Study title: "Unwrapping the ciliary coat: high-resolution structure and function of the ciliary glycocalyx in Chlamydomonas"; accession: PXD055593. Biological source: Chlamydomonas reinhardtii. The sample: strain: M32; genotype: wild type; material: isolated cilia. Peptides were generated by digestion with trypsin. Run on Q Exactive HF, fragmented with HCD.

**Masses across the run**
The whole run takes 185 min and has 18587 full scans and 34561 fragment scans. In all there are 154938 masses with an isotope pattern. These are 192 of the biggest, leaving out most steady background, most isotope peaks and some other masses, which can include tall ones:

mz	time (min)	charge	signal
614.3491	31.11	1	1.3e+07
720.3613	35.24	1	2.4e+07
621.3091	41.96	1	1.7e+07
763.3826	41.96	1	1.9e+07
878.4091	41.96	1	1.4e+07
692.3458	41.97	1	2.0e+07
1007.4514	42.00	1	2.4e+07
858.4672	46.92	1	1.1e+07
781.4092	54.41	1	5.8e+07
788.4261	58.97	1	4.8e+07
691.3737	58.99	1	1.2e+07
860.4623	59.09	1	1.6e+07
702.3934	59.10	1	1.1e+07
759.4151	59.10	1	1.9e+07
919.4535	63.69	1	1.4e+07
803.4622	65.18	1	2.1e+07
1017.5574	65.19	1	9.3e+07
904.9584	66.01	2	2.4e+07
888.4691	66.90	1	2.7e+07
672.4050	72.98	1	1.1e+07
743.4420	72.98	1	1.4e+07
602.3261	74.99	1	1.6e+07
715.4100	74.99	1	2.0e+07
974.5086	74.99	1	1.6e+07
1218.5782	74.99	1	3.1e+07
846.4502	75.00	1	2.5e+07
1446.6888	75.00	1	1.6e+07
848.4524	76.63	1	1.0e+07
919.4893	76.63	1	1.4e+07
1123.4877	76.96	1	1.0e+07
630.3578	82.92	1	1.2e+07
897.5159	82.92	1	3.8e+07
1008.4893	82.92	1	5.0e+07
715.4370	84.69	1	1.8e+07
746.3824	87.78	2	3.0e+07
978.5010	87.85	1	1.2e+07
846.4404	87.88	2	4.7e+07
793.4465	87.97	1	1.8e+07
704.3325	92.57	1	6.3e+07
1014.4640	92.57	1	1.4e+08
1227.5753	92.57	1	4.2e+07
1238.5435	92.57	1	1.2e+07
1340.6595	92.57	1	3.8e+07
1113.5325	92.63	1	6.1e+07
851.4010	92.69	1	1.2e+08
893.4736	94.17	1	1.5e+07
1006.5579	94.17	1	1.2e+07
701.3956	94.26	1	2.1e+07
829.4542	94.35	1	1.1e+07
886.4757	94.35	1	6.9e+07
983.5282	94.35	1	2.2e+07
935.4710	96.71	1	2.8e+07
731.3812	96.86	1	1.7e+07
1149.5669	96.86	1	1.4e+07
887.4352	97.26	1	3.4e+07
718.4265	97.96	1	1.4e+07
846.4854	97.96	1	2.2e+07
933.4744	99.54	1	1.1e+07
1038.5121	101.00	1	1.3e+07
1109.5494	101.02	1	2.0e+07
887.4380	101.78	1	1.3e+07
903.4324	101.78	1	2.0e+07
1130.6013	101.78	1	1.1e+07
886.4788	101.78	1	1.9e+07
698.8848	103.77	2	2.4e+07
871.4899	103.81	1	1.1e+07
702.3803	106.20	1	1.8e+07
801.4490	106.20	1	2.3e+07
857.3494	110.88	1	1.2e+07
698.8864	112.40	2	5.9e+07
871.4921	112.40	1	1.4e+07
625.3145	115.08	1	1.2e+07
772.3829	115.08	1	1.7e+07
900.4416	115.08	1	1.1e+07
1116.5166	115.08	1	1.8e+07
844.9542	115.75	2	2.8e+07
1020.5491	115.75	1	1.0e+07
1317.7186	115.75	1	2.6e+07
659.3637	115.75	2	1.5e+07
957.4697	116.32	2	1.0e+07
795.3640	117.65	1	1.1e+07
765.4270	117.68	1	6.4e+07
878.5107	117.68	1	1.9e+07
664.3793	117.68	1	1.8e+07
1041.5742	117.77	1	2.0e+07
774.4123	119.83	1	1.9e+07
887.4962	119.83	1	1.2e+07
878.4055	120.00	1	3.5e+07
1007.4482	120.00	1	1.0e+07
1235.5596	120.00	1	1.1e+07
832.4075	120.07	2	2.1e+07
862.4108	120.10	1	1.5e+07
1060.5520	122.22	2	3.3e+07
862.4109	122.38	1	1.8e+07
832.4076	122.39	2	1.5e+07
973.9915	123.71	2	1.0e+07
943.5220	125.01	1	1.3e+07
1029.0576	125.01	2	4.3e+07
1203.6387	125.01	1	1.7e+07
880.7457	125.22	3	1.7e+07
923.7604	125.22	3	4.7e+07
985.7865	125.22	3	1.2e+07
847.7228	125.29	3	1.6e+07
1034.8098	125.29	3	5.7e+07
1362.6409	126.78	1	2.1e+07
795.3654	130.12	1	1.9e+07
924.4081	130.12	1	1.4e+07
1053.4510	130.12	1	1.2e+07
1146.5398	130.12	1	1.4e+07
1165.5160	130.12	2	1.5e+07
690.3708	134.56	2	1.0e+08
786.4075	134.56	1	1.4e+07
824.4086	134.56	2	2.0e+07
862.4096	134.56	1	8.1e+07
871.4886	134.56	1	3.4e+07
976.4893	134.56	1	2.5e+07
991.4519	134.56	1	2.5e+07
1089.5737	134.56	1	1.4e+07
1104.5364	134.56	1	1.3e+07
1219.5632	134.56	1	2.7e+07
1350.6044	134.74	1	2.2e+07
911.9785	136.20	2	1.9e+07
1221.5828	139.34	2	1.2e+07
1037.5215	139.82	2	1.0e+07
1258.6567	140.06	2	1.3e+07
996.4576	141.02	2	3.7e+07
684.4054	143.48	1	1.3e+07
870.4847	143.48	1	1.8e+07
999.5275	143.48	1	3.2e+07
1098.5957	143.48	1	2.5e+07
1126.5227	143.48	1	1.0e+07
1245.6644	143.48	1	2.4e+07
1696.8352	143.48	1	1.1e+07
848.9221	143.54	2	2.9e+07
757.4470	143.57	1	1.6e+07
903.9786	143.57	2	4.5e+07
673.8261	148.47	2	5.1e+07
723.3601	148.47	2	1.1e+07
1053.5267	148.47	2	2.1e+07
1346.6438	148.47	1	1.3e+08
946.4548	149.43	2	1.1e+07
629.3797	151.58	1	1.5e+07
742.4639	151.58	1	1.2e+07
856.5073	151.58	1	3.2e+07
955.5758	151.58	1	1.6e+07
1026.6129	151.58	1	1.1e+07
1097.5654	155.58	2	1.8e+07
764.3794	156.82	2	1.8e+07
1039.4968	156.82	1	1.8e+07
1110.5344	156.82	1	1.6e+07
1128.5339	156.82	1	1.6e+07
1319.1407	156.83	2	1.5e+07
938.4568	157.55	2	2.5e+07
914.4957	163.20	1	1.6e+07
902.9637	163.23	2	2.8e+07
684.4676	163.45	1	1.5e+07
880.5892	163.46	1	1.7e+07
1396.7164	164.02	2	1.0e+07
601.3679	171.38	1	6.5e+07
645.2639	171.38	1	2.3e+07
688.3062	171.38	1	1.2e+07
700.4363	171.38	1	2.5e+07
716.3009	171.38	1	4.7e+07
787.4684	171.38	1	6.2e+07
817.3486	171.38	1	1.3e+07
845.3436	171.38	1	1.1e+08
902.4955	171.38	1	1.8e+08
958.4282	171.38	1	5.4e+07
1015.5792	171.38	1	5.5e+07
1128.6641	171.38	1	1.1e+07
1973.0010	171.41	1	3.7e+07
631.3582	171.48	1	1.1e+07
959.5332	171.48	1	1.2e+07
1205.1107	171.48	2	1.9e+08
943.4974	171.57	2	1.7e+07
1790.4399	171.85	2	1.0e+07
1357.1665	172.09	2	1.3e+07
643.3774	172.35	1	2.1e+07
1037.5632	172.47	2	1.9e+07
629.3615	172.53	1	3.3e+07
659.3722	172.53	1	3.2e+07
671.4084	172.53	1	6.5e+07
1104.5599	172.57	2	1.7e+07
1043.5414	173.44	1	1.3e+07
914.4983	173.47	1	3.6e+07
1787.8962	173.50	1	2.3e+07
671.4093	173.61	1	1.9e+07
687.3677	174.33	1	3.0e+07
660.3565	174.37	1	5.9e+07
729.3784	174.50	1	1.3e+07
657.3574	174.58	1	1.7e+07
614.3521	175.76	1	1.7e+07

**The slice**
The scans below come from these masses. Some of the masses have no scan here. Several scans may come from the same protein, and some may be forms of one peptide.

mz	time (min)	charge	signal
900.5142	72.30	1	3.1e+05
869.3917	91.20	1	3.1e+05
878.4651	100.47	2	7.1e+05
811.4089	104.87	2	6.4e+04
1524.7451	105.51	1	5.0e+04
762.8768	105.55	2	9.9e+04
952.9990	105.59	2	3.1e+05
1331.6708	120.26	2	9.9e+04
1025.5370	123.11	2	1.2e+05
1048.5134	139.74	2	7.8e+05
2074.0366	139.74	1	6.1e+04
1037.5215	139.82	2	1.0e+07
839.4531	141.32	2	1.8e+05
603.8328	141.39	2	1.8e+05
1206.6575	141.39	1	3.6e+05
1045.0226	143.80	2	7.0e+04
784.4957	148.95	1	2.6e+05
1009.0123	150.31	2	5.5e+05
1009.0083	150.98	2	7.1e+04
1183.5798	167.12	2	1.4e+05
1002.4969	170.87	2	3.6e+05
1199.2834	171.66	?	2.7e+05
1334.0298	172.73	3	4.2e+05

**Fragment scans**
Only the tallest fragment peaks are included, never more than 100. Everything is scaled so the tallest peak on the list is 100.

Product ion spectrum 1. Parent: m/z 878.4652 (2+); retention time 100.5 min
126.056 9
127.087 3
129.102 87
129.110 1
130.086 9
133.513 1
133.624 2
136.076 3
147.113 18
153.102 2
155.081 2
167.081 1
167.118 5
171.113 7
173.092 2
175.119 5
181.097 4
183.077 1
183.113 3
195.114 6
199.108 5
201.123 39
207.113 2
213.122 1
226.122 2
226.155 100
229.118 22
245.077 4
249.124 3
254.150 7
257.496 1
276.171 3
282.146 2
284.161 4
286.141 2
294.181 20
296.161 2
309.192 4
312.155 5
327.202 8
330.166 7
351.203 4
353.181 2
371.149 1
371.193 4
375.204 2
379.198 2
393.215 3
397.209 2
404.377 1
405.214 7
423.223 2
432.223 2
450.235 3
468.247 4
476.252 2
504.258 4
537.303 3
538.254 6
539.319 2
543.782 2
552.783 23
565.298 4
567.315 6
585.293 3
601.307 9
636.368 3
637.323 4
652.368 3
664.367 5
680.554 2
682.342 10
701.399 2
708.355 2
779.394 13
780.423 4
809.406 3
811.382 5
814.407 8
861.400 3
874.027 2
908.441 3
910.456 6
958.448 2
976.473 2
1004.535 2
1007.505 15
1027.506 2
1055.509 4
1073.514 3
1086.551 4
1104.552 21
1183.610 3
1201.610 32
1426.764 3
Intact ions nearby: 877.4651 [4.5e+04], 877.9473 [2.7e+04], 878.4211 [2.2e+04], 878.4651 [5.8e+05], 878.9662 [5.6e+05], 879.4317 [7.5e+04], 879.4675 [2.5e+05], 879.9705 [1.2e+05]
What each peak is:
129.102: y1-H2O
201.123: a2
1201.610: y11
552.783: y10 2+
229.118: b2
1104.552: y10
294.181: y2
147.113: y1
1007.505: y9
601.307: y11 2+
130.086: y1-NH3
327.202: int. TPK
330.166: b3
405.214: y3-H2O
567.315: int. PPTTAV
910.456: y8
538.254: y4
312.155: b3-H2O
565.298: int. PPPTTA
637.323: y5
309.192: int. TPK-H2O
1086.551: y10-H2O
504.258: y9 2+
371.193: int. PTTA
468.247: int. PPTTA
537.303: b5-H2O
393.215: int. PPPT
1183.610: y11-H2O
809.406: y7
652.368: b6
276.171: y2-H2O
1426.764: y13
708.355: y6
423.223: y3
543.782: y10-H2O 2+
296.161: int. PPT
397.209: int. PPTT
286.141: int. AVD
Proposed sequence: DLTPKPPPTTAVDEFK (very high, 99%)
Source protein: Cilia- and flagella-associated protein 70 (CFAP70, A8ITV9)

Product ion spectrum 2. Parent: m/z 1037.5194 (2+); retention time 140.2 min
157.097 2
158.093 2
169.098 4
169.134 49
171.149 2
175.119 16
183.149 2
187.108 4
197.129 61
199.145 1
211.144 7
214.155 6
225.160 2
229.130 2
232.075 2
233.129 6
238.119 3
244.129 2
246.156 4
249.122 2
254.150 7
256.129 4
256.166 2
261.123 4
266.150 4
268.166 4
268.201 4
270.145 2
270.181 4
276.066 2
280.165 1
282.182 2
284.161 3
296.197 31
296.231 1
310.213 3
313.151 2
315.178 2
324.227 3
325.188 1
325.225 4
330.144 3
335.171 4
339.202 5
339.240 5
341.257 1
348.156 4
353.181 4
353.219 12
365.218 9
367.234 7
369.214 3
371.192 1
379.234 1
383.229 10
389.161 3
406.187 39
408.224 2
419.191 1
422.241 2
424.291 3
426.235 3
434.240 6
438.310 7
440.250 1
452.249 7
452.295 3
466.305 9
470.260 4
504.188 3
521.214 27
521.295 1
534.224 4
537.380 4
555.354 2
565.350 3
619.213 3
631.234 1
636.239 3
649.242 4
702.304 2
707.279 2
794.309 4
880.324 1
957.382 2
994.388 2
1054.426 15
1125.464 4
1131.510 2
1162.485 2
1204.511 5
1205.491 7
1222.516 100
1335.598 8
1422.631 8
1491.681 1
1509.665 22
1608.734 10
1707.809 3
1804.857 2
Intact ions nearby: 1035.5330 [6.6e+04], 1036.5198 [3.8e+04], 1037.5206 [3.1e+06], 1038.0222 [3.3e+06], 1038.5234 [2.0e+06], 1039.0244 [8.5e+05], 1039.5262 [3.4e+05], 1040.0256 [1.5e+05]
What each peak is:
1222.516: y11
197.129: int. PV
169.134: int. PV-CO
406.187: y3
296.197: int. PVV
521.214: y4
1509.665: y14
175.119: y1
1054.426: y9
383.229: int. PVVS
1608.734: y15
466.305: b5
1422.631: y13
1335.598: y12
1205.491: y11-NH3
367.234: b4
438.310: a5
211.144: int. LP
233.129: int. PY-CO
339.240: a4
1204.511: y11-H2O
169.098: int. PA
187.108: int. VS
268.166: int. GLP
261.123: int. PY
246.156: y2
1125.464: y10
794.309: y7
348.156: int. PYS
270.181: b3
266.150: int. PAP
470.260: int. PVVSS
310.213: int. LPV
504.188: y4-NH3
389.161: y3-NH3
369.214: int. SIPA
1707.809: y16
619.213: y5-NH3
330.144: int. PYS-H2O
636.239: y5
707.279: y6
157.097: b2
1804.857: y17
232.075: int. C(+57.02)A
158.093: y1-NH3
183.149: int. LP-CO
171.149: int. VV-CO
276.066: int. DC(+57.02)
282.182: int. IPA
229.130: y2-NH3
957.382: y8
419.191: int. APYS
379.234: int. IPAP
199.145: int. VV
Proposed sequence: VGLPVVSSIPAPYSADDC(+57.02)AR (very high, 99%)
Source protein: Uncharacterized protein (CHLRE_09g392867v5, A0A2K3DCH9)

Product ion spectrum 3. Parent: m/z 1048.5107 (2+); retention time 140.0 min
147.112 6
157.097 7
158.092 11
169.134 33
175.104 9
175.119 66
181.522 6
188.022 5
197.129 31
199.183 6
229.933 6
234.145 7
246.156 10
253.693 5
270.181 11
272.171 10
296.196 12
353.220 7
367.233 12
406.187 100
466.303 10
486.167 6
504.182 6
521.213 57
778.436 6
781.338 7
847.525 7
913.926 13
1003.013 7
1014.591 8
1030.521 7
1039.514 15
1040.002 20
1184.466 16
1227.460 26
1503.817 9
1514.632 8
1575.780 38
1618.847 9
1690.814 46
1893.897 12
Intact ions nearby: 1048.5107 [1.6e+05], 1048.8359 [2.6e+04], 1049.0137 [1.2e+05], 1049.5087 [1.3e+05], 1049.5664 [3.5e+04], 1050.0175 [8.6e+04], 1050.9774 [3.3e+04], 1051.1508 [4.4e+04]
What each peak is:
406.187: y3
175.119: y1
521.213: y4
1690.814: b17
169.134: int. PV-CO
197.129: int. PV
1227.460: y11-NH3
1040.002: p-NH3 2+
1039.514: p-H2O 2+
913.926: y17 2+
367.233: b4
296.196: int. PVV
270.181: b3
158.092: y1-NH3
246.156: y2
466.303: b5
1514.632: y14-NH3
157.097: b2
504.182: y4-NH3
Proposed sequence: VGLPVVSSIPAPYSADDC(+57.02)AR with a sodium ion in place of a proton (+21.982 Da) (unlocalised) (low, 40%)
Source protein: Uncharacterized protein (CHLRE_09g392867v5, A0A2K3DCH9), if the peptide is right

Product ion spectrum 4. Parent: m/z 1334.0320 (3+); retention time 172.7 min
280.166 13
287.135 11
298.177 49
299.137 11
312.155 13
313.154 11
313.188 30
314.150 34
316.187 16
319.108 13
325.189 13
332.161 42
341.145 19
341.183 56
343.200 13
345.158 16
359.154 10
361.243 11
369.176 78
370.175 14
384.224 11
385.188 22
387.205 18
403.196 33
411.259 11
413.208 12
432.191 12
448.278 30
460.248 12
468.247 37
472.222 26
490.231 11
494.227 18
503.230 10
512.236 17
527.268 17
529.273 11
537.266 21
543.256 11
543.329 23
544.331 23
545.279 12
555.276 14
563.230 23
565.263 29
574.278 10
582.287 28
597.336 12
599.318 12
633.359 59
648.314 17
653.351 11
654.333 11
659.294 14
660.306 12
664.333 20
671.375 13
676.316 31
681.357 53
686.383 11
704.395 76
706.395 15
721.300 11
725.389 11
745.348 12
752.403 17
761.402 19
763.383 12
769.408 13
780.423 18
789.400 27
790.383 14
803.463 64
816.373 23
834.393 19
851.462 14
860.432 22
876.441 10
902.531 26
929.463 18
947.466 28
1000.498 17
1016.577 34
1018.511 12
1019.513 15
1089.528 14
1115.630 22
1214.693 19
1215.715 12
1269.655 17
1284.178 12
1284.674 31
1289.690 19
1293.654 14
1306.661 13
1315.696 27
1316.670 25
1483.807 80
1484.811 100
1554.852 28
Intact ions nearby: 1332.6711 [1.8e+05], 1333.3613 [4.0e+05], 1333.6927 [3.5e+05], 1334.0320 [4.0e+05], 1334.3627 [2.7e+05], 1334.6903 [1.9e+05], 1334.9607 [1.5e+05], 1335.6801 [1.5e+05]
What each peak is:
1484.811: y15 isotope
1483.807: y15
369.176: int. PGDV
704.395: y7
803.463: y8
633.359: y6
298.177: int. TLT-H2O
332.161: int. SPF
468.247: int. PGDVV
1016.577: y10
314.150: int. SPF-H2O
403.196: b4
676.316: int. PFSAC(+57.02)L
313.188: int. VVN
448.278: y4
582.287: int. PGDVVN
947.466: b9
1554.852: y16
902.531: y9
472.222: b5-H2O
816.373: b8-H2O
563.230: int. PFSAC(+57.02)
1115.630: y11
385.188: b4-H2O
834.393: b8
1214.693: y12
341.145: int. APGD
929.463: b9-H2O
387.205: int. C(+57.02)LL
1000.498: b10-H2O
345.158: int. AC(+57.02)L
316.187: int. TLT
1019.513: b10 isotope
1089.528: b11
769.408: y16-NH3 2+
319.108: int. SAC(+57.02)
432.191: int. SAC(+57.02)L
1018.511: b10
686.383: y7-H2O
543.256: b6-H2O
361.243: y3
490.231: b5
721.300: b7
384.224: int. NVVA
359.154: int. AADT
Proposed sequence: ASPFSAC(+57.02)LLAADTLTLTLTSSGTYAPGDVVNVVAGQSTLK as its M+3 isotope (high, 90%)
Source protein: Uncharacterized protein (CHLRE_09g392867v5, A0A2K3DCH9)

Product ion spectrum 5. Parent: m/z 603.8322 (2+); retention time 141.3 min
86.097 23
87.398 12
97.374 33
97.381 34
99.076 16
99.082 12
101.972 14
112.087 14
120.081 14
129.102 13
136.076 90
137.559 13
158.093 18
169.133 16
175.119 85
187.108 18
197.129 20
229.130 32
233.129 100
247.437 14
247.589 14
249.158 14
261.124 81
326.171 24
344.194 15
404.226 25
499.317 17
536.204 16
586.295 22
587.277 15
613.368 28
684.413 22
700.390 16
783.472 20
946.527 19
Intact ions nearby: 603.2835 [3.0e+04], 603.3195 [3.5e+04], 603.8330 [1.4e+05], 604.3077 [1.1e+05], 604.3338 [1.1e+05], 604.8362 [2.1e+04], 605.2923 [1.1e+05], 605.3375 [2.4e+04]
What each peak is:
233.129: a2
136.076: Y immonium
175.119: y1
261.124: b2
613.368: y5
326.171: int. PEV
86.097: L/I immonium
783.472: y7
158.093: y1-NH3
112.087: R-NH3 immonium
Proposed sequence: PYYVAPEVLR (very high, 99%)
Source protein: Calcium-dependent protein kinase (CrCDPK1, A8IHF4)

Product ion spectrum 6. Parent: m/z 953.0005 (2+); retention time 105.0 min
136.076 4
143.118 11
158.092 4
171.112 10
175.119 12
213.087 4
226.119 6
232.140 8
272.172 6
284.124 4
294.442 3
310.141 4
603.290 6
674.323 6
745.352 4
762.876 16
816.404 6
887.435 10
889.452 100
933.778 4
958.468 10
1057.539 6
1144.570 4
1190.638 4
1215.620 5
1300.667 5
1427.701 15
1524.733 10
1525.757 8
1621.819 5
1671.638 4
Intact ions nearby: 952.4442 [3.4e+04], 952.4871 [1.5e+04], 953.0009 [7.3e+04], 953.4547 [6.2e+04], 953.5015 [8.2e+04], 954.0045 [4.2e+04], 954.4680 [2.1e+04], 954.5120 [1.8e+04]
What each peak is:
762.876: y18 2+
1427.701: y17
175.119: y1
143.118: a2
1524.733: y18
171.112: b2
887.435: y11
958.468: y12
232.140: y2
1057.539: y13
603.290: y7
674.323: y8
816.404: y10
1621.819: y19
1215.620: y15
1144.570: y14
284.124: int. PDA
310.141: int. PPD
745.352: y9
213.087: int. PD
158.092: y1-NH3
Proposed sequence: AVLPPPDASVAAAAAGGGAEGR (very high, 99%)
Source protein: Cilia- and flagella-associated protein 70 (CFAP70, A8ITV9)

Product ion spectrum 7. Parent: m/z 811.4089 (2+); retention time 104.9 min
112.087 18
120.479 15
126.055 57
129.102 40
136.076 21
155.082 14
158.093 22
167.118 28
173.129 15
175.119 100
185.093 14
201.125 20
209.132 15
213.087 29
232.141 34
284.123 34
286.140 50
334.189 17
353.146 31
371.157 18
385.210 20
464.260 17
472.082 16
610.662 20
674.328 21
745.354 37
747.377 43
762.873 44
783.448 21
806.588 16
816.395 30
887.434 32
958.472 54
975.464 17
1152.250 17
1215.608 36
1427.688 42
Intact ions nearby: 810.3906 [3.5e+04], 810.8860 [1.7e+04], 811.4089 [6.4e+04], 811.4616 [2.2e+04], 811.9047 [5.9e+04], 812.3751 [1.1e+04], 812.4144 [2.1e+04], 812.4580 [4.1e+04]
Compared with scan 6, this peptide measures about 283.18 Da lighter. The peaks in common include that scan's y8, y9, y10, y11, y12, y15, y17 and y18 2+.
What each peak is:
175.119: y1
958.472: y12
762.873: y18 2+
1427.688: y17
745.354: y9
1215.608: y15
232.141: y2
284.123: int. PDA
887.434: y11
816.395: y10
213.087: int. PD
167.118: a2
158.093: y1-NH3
674.328: y8
112.087: R-NH3 immonium
371.157: int. PDAS
185.093: int. PD-CO
Proposed sequence: PPPDASVAAAAAGGGAEGR (very high, 99%)
Source protein: Cilia- and flagella-associated protein 70 (CFAP70, A8ITV9)

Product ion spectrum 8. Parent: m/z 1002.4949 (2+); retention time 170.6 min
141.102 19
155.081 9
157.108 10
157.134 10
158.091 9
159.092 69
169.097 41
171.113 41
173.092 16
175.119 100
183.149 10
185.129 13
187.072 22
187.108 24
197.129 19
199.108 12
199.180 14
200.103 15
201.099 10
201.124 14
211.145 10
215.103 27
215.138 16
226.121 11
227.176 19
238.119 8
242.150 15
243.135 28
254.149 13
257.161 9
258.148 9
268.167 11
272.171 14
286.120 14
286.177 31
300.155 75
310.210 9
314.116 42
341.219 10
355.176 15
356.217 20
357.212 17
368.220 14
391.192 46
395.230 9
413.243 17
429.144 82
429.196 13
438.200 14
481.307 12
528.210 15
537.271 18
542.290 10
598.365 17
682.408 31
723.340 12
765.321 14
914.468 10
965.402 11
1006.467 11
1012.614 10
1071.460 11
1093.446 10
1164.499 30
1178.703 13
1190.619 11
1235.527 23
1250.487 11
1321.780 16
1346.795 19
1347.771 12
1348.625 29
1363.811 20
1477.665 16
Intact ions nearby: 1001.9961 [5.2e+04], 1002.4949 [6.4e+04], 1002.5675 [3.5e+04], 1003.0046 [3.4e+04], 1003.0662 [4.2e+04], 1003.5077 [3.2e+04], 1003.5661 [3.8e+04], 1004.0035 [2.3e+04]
What each peak is:
175.119: y1
300.155: b3
391.192: y3
171.113: b2
1164.499: y11
1348.625: y13
1235.527: y12
356.217: int. ELL
413.243: b4
1477.665: y14
765.321: y7
965.402: y9
1093.446: y10
157.108: y1-H2O
158.091: y1-NH3
395.230: b4-H2O
Proposed sequence: LGELLELAAQAEAMGDTDR as its M+1 isotope (very high, 99%)
Source protein: Cilia- and flagella-associated protein 70 (CFAP70, A8ITV9)

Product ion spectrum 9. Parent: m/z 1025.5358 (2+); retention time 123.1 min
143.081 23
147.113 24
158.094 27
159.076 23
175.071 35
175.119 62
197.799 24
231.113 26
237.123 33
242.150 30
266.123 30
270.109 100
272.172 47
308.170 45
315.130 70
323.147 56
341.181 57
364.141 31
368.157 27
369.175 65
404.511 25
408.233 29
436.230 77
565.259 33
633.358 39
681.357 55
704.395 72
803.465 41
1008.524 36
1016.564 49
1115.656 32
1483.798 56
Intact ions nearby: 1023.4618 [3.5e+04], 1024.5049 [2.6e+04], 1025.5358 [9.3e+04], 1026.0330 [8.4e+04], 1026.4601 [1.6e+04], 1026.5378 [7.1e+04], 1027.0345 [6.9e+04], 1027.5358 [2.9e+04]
What each peak is:
270.109: int. PGD
704.395: y7
315.130: b4-H2O
369.175: int. PGDV
1483.798: y15
1016.564: y10
803.465: y8
633.358: y6
175.071: b2
1115.656: y11
147.113: y1
Proposed sequence: SSGTYAPGDVVNVVAGQSTLK (high, 90%)
Source protein: Uncharacterized protein (CHLRE_09g392867v5, A0A2K3DCH9)

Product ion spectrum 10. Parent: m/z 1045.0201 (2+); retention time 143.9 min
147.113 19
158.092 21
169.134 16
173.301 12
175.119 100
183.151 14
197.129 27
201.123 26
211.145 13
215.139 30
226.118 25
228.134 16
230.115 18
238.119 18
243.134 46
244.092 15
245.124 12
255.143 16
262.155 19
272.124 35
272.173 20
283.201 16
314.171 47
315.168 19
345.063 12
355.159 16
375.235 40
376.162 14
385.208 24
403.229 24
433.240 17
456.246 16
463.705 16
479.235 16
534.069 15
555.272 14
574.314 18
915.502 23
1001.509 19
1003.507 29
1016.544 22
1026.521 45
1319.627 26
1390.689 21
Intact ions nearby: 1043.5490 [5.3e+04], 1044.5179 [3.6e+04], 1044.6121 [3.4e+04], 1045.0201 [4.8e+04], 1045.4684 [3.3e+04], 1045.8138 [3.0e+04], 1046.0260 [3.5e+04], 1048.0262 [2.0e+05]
What each peak is:
175.119: y1
314.171: b3
243.134: b2
375.235: y3
272.124: int. EAA
215.139: a2
1003.507: y9
201.123: int. IS
1319.627: y12
385.208: b4
158.092: y1-NH3
262.155: y2
245.124: y2-NH3
Proposed sequence: LEAALEAAGMQAAEIEDISR as its M+1 isotope (high, 90%)
Source protein: Uncharacterized protein (CHLRE_12g542700v5, A0A2K3D6S4)

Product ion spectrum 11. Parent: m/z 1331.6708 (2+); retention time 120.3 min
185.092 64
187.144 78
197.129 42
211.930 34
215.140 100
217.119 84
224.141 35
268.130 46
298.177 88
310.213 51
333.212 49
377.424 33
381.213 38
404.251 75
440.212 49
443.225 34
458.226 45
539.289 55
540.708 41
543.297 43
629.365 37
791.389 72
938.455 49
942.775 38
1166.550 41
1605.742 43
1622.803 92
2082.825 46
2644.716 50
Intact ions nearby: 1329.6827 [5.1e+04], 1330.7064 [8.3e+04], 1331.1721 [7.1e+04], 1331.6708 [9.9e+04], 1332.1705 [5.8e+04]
What each peak is:
215.140: b2
1622.803: y16
187.144: a2
404.251: y4
791.389: y8
310.213: b3-H2O
333.212: y3
938.455: y9
458.226: int. PGTTT
197.129: b2-H2O
Proposed sequence: LTITTTGSYTPGTTTVQFGNTDASVK as its M+1 isotope (low, 60%)
Source protein: a variant or close relative of Uncharacterized protein (CHLRE_09g392867v5, A0A2K3DCH9), if the peptide is right

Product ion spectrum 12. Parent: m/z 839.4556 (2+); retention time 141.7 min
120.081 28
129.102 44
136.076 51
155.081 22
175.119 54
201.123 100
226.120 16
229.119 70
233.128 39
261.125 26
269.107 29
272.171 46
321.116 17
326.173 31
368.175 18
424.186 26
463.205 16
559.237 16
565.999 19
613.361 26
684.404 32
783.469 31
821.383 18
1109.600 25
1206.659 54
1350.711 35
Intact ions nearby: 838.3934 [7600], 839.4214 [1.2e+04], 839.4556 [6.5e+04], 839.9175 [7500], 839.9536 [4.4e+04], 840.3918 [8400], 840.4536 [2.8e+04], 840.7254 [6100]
Compared with scan 5, this peptide measures about 471.25 Da heavier. The peaks in common include that scan's y1, y5 and y7.
What each peak is:
201.123: a2
229.119: b2
175.119: y1
1206.659: y10
136.076: Y immonium
233.128: int. PY-CO
1350.711: y12
684.404: y6
326.173: int. PEV
783.469: y7
261.125: int. PY
613.361: y5
424.186: int. PYY
1109.600: y9
Proposed sequence: DLVGSPYYVAPEVLR (very high, 99%)
Source protein: Calcium-dependent protein kinase (CrCDPK1, A8IHF4)

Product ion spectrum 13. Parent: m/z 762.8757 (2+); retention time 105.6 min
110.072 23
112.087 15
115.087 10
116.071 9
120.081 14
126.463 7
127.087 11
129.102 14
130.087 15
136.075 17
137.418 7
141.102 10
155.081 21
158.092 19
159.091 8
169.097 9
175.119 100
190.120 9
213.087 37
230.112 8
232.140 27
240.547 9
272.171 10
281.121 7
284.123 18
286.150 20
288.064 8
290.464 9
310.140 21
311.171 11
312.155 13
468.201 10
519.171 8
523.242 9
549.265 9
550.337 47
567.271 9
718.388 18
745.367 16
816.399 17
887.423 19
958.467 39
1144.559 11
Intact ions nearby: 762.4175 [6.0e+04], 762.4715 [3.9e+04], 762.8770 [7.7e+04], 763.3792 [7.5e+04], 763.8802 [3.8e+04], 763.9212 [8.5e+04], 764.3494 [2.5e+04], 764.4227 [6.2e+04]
Relative to scan 7, the neutral mass is about 97.07 Da lighter. Shared peaks include scan 7's y1, y2, y9, y10, y11 and y12.
What each peak is:
175.119: y1
958.467: y12
213.087: int. PD
232.140: y2
310.140: b3
887.423: y11
158.092: y1-NH3
284.123: int. PDA
816.399: y10
745.367: y9
112.087: R-NH3 immonium
1144.559: y14
468.201: b5
549.265: b6-H2O
567.271: b6
Proposed sequence: PPDASVAAAAAGGGAEGR (very high, 98%)
Source protein: Cilia- and flagella-associated protein 70 (CFAP70, A8ITV9)

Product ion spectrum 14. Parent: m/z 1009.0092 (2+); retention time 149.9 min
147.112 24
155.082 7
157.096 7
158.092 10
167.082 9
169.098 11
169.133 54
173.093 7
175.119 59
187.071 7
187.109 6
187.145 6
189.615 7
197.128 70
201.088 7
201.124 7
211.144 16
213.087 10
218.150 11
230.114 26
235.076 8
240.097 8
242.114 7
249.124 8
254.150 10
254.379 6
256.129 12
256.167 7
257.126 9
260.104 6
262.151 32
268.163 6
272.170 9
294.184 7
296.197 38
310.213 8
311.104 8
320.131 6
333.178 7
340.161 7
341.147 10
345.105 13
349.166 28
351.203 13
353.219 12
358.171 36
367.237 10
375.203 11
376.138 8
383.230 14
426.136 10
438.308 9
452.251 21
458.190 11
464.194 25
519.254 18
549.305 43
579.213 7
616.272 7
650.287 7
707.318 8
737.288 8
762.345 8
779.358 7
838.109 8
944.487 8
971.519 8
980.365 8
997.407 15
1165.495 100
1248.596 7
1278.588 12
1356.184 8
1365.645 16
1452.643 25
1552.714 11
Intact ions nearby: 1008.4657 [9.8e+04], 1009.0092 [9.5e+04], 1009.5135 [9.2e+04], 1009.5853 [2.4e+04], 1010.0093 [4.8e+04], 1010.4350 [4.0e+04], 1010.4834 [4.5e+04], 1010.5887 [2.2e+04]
Compared with scan 2, this peptide measures about 57.02 Da lighter. Shared peaks include scan 2's b2, b4 and y1. Moved by the same mass: that scan's y3 to 349.166, y4 to 464.194, y5 to 579.213, y7 to 737.288, y9 to 997.407.
What each peak is:
1165.495: y11
175.119: y1
296.197: int. PVV
349.166: y3
464.194: y4
1452.643: y14
997.407: y9
383.230: int. PVVS
1278.588: y12
158.092: y1-NH3
367.237: b4
980.365: y9-NH3
737.288: y7
310.213: int. LPV
579.213: y5
157.096: b2
Proposed sequence: VGLPVVSSIPAPYSADDCAR (very high, 99%)
Source protein: Uncharacterized protein (CHLRE_09g392867v5, A0A2K3DCH9)

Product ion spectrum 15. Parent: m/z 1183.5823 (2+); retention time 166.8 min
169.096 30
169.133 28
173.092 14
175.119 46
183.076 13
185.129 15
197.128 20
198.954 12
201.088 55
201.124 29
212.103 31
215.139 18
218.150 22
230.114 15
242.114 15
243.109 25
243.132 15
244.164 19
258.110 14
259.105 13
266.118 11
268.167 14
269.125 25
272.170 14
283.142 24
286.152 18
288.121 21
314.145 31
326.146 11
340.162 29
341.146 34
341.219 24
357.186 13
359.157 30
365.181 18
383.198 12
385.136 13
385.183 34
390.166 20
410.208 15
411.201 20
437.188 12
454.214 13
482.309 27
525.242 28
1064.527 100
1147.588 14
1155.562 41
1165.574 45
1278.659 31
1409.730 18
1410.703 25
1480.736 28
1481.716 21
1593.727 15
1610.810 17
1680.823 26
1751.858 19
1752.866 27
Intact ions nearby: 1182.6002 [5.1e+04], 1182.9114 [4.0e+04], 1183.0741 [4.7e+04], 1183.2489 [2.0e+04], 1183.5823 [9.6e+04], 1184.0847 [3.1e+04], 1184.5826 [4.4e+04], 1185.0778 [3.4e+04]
What each peak is:
1064.527: y10
175.119: y1
1165.574: y11
385.183: b6
212.103: int. AAS-H2O
1278.659: y12
314.145: b5
525.242: b8-H2O
1480.736: y14
1752.866: y17 isotope
1680.823: y16
243.109: int. AGGG
1751.858: y17
286.152: a5
230.114: int. AAS
242.114: int. PGS
357.186: a6
Proposed sequence: AAGGGAASAAAEAMLTPGSSVLSMMR as its M+1 isotope (high, 90%)
Source protein: Cilia- and flagella-associated protein 70 (CFAP70, A8ITV9)

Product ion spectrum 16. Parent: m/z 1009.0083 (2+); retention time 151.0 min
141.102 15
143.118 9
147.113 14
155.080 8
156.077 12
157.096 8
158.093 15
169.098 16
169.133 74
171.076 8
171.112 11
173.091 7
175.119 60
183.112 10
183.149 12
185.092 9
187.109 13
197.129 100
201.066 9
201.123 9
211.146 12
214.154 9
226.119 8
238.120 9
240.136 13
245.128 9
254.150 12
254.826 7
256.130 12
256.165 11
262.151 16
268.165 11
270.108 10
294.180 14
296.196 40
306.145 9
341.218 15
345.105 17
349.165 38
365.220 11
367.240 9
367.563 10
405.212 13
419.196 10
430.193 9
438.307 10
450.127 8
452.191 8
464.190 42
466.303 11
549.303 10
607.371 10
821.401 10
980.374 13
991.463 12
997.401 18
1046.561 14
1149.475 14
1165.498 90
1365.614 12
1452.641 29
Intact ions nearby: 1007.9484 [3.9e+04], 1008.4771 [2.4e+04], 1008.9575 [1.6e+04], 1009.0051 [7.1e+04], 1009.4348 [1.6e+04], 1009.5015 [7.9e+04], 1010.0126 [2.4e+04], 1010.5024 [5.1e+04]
Same precursor as scan 14. The peaks in common include that scan's b2, b4, y1, y3, y4, y9, y11 and y14.
What each peak is:
1165.498: y11
175.119: y1
464.190: y4
296.196: int. PVV
349.165: y3
1452.641: y14
997.401: y9
158.093: y1-NH3
980.374: y9-NH3
1365.614: y13
466.303: b5
268.165: int. GLP
438.307: a5
419.196: int. APYS
367.240: b4
157.096: b2
Proposed sequence: VGLPVVSSIPAPYSADDCAR (very high, 99%)
Source protein: Uncharacterized protein (CHLRE_09g392867v5, A0A2K3DCH9)

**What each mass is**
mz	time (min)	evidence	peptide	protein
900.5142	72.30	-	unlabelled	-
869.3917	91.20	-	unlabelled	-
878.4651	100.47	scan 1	DLTPKPPPTTAVDEFK	CFAP70
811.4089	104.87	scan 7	PPPDASVAAAAAGGGAEGR	CFAP70
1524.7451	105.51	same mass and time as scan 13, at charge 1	PPDASVAAAAAGGGAEGR	CFAP70
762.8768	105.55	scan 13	PPDASVAAAAAGGGAEGR	CFAP70
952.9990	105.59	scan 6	AVLPPPDASVAAAAAGGGAEGR	CFAP70
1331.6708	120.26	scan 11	LTITTTGSYTPGTTTVQFGNTDASVK as its M+1 isotope (uncertain)	a variant or close relative of Uncharacterized protein (A0A2K3DCH9), if the peptide is right
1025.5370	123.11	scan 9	SSGTYAPGDVVNVVAGQSTLK	Uncharacterized protein (A0A2K3DCH9)
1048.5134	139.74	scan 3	VGLPVVSSIPAPYSADDC(+57.02)AR plus a sodium ion in place of a proton (+21.982 Da), site not determined (only a guess)	Uncharacterized protein (A0A2K3DCH9), if the peptide is right
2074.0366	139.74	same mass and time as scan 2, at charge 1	VGLPVVSSIPAPYSADDC(+57.02)AR	Uncharacterized protein (A0A2K3DCH9)
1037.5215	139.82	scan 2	VGLPVVSSIPAPYSADDC(+57.02)AR	Uncharacterized protein (A0A2K3DCH9)
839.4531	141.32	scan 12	DLVGSPYYVAPEVLR	CrCDPK1
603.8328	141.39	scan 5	PYYVAPEVLR	CrCDPK1
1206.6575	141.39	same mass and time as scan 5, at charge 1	PYYVAPEVLR	CrCDPK1
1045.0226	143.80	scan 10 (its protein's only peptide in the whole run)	LEAALEAAGMQAAEIEDISR as its M+1 isotope	Uncharacterized protein (A0A2K3D6S4) (rests on one peptide)
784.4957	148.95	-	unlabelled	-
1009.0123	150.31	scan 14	VGLPVVSSIPAPYSADDCAR	Uncharacterized protein (A0A2K3DCH9)
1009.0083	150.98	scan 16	VGLPVVSSIPAPYSADDCAR	Uncharacterized protein (A0A2K3DCH9)
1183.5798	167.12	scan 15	AAGGGAASAAAEAMLTPGSSVLSMMR as its M+1 isotope	CFAP70
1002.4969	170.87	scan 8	LGELLELAAQAEAMGDTDR as its M+1 isotope	CFAP70
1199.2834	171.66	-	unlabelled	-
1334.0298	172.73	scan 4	ASPFSAC(+57.02)LLAADTLTLTLTSSGTYAPGDVVNVVAGQSTLK as its M+3 isotope	Uncharacterized protein (A0A2K3DCH9)

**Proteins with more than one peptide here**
- Scans 1, 6, 7, 8, 13 and 15: 6 peptides of Cilia- and flagella-associated protein 70 (CFAP70, A8ITV9). These scans cover residues 410-425, 441-462, 550-568 and 805-830 of its 1104 residues.
- Scans 2, 4, 9, 14 and 16: 3 peptides of Uncharacterized protein (CHLRE_09g392867v5, A0A2K3DCH9). These scans cover residues 27-66 and 312-331 of its 4389 residues. Scans 3 and 11 may belong here too.
- Scans 5 and 12: 2 peptides of Calcium-dependent protein kinase (CrCDPK1, A8IHF4). These scans cover residues 187-201 of its 484 residues.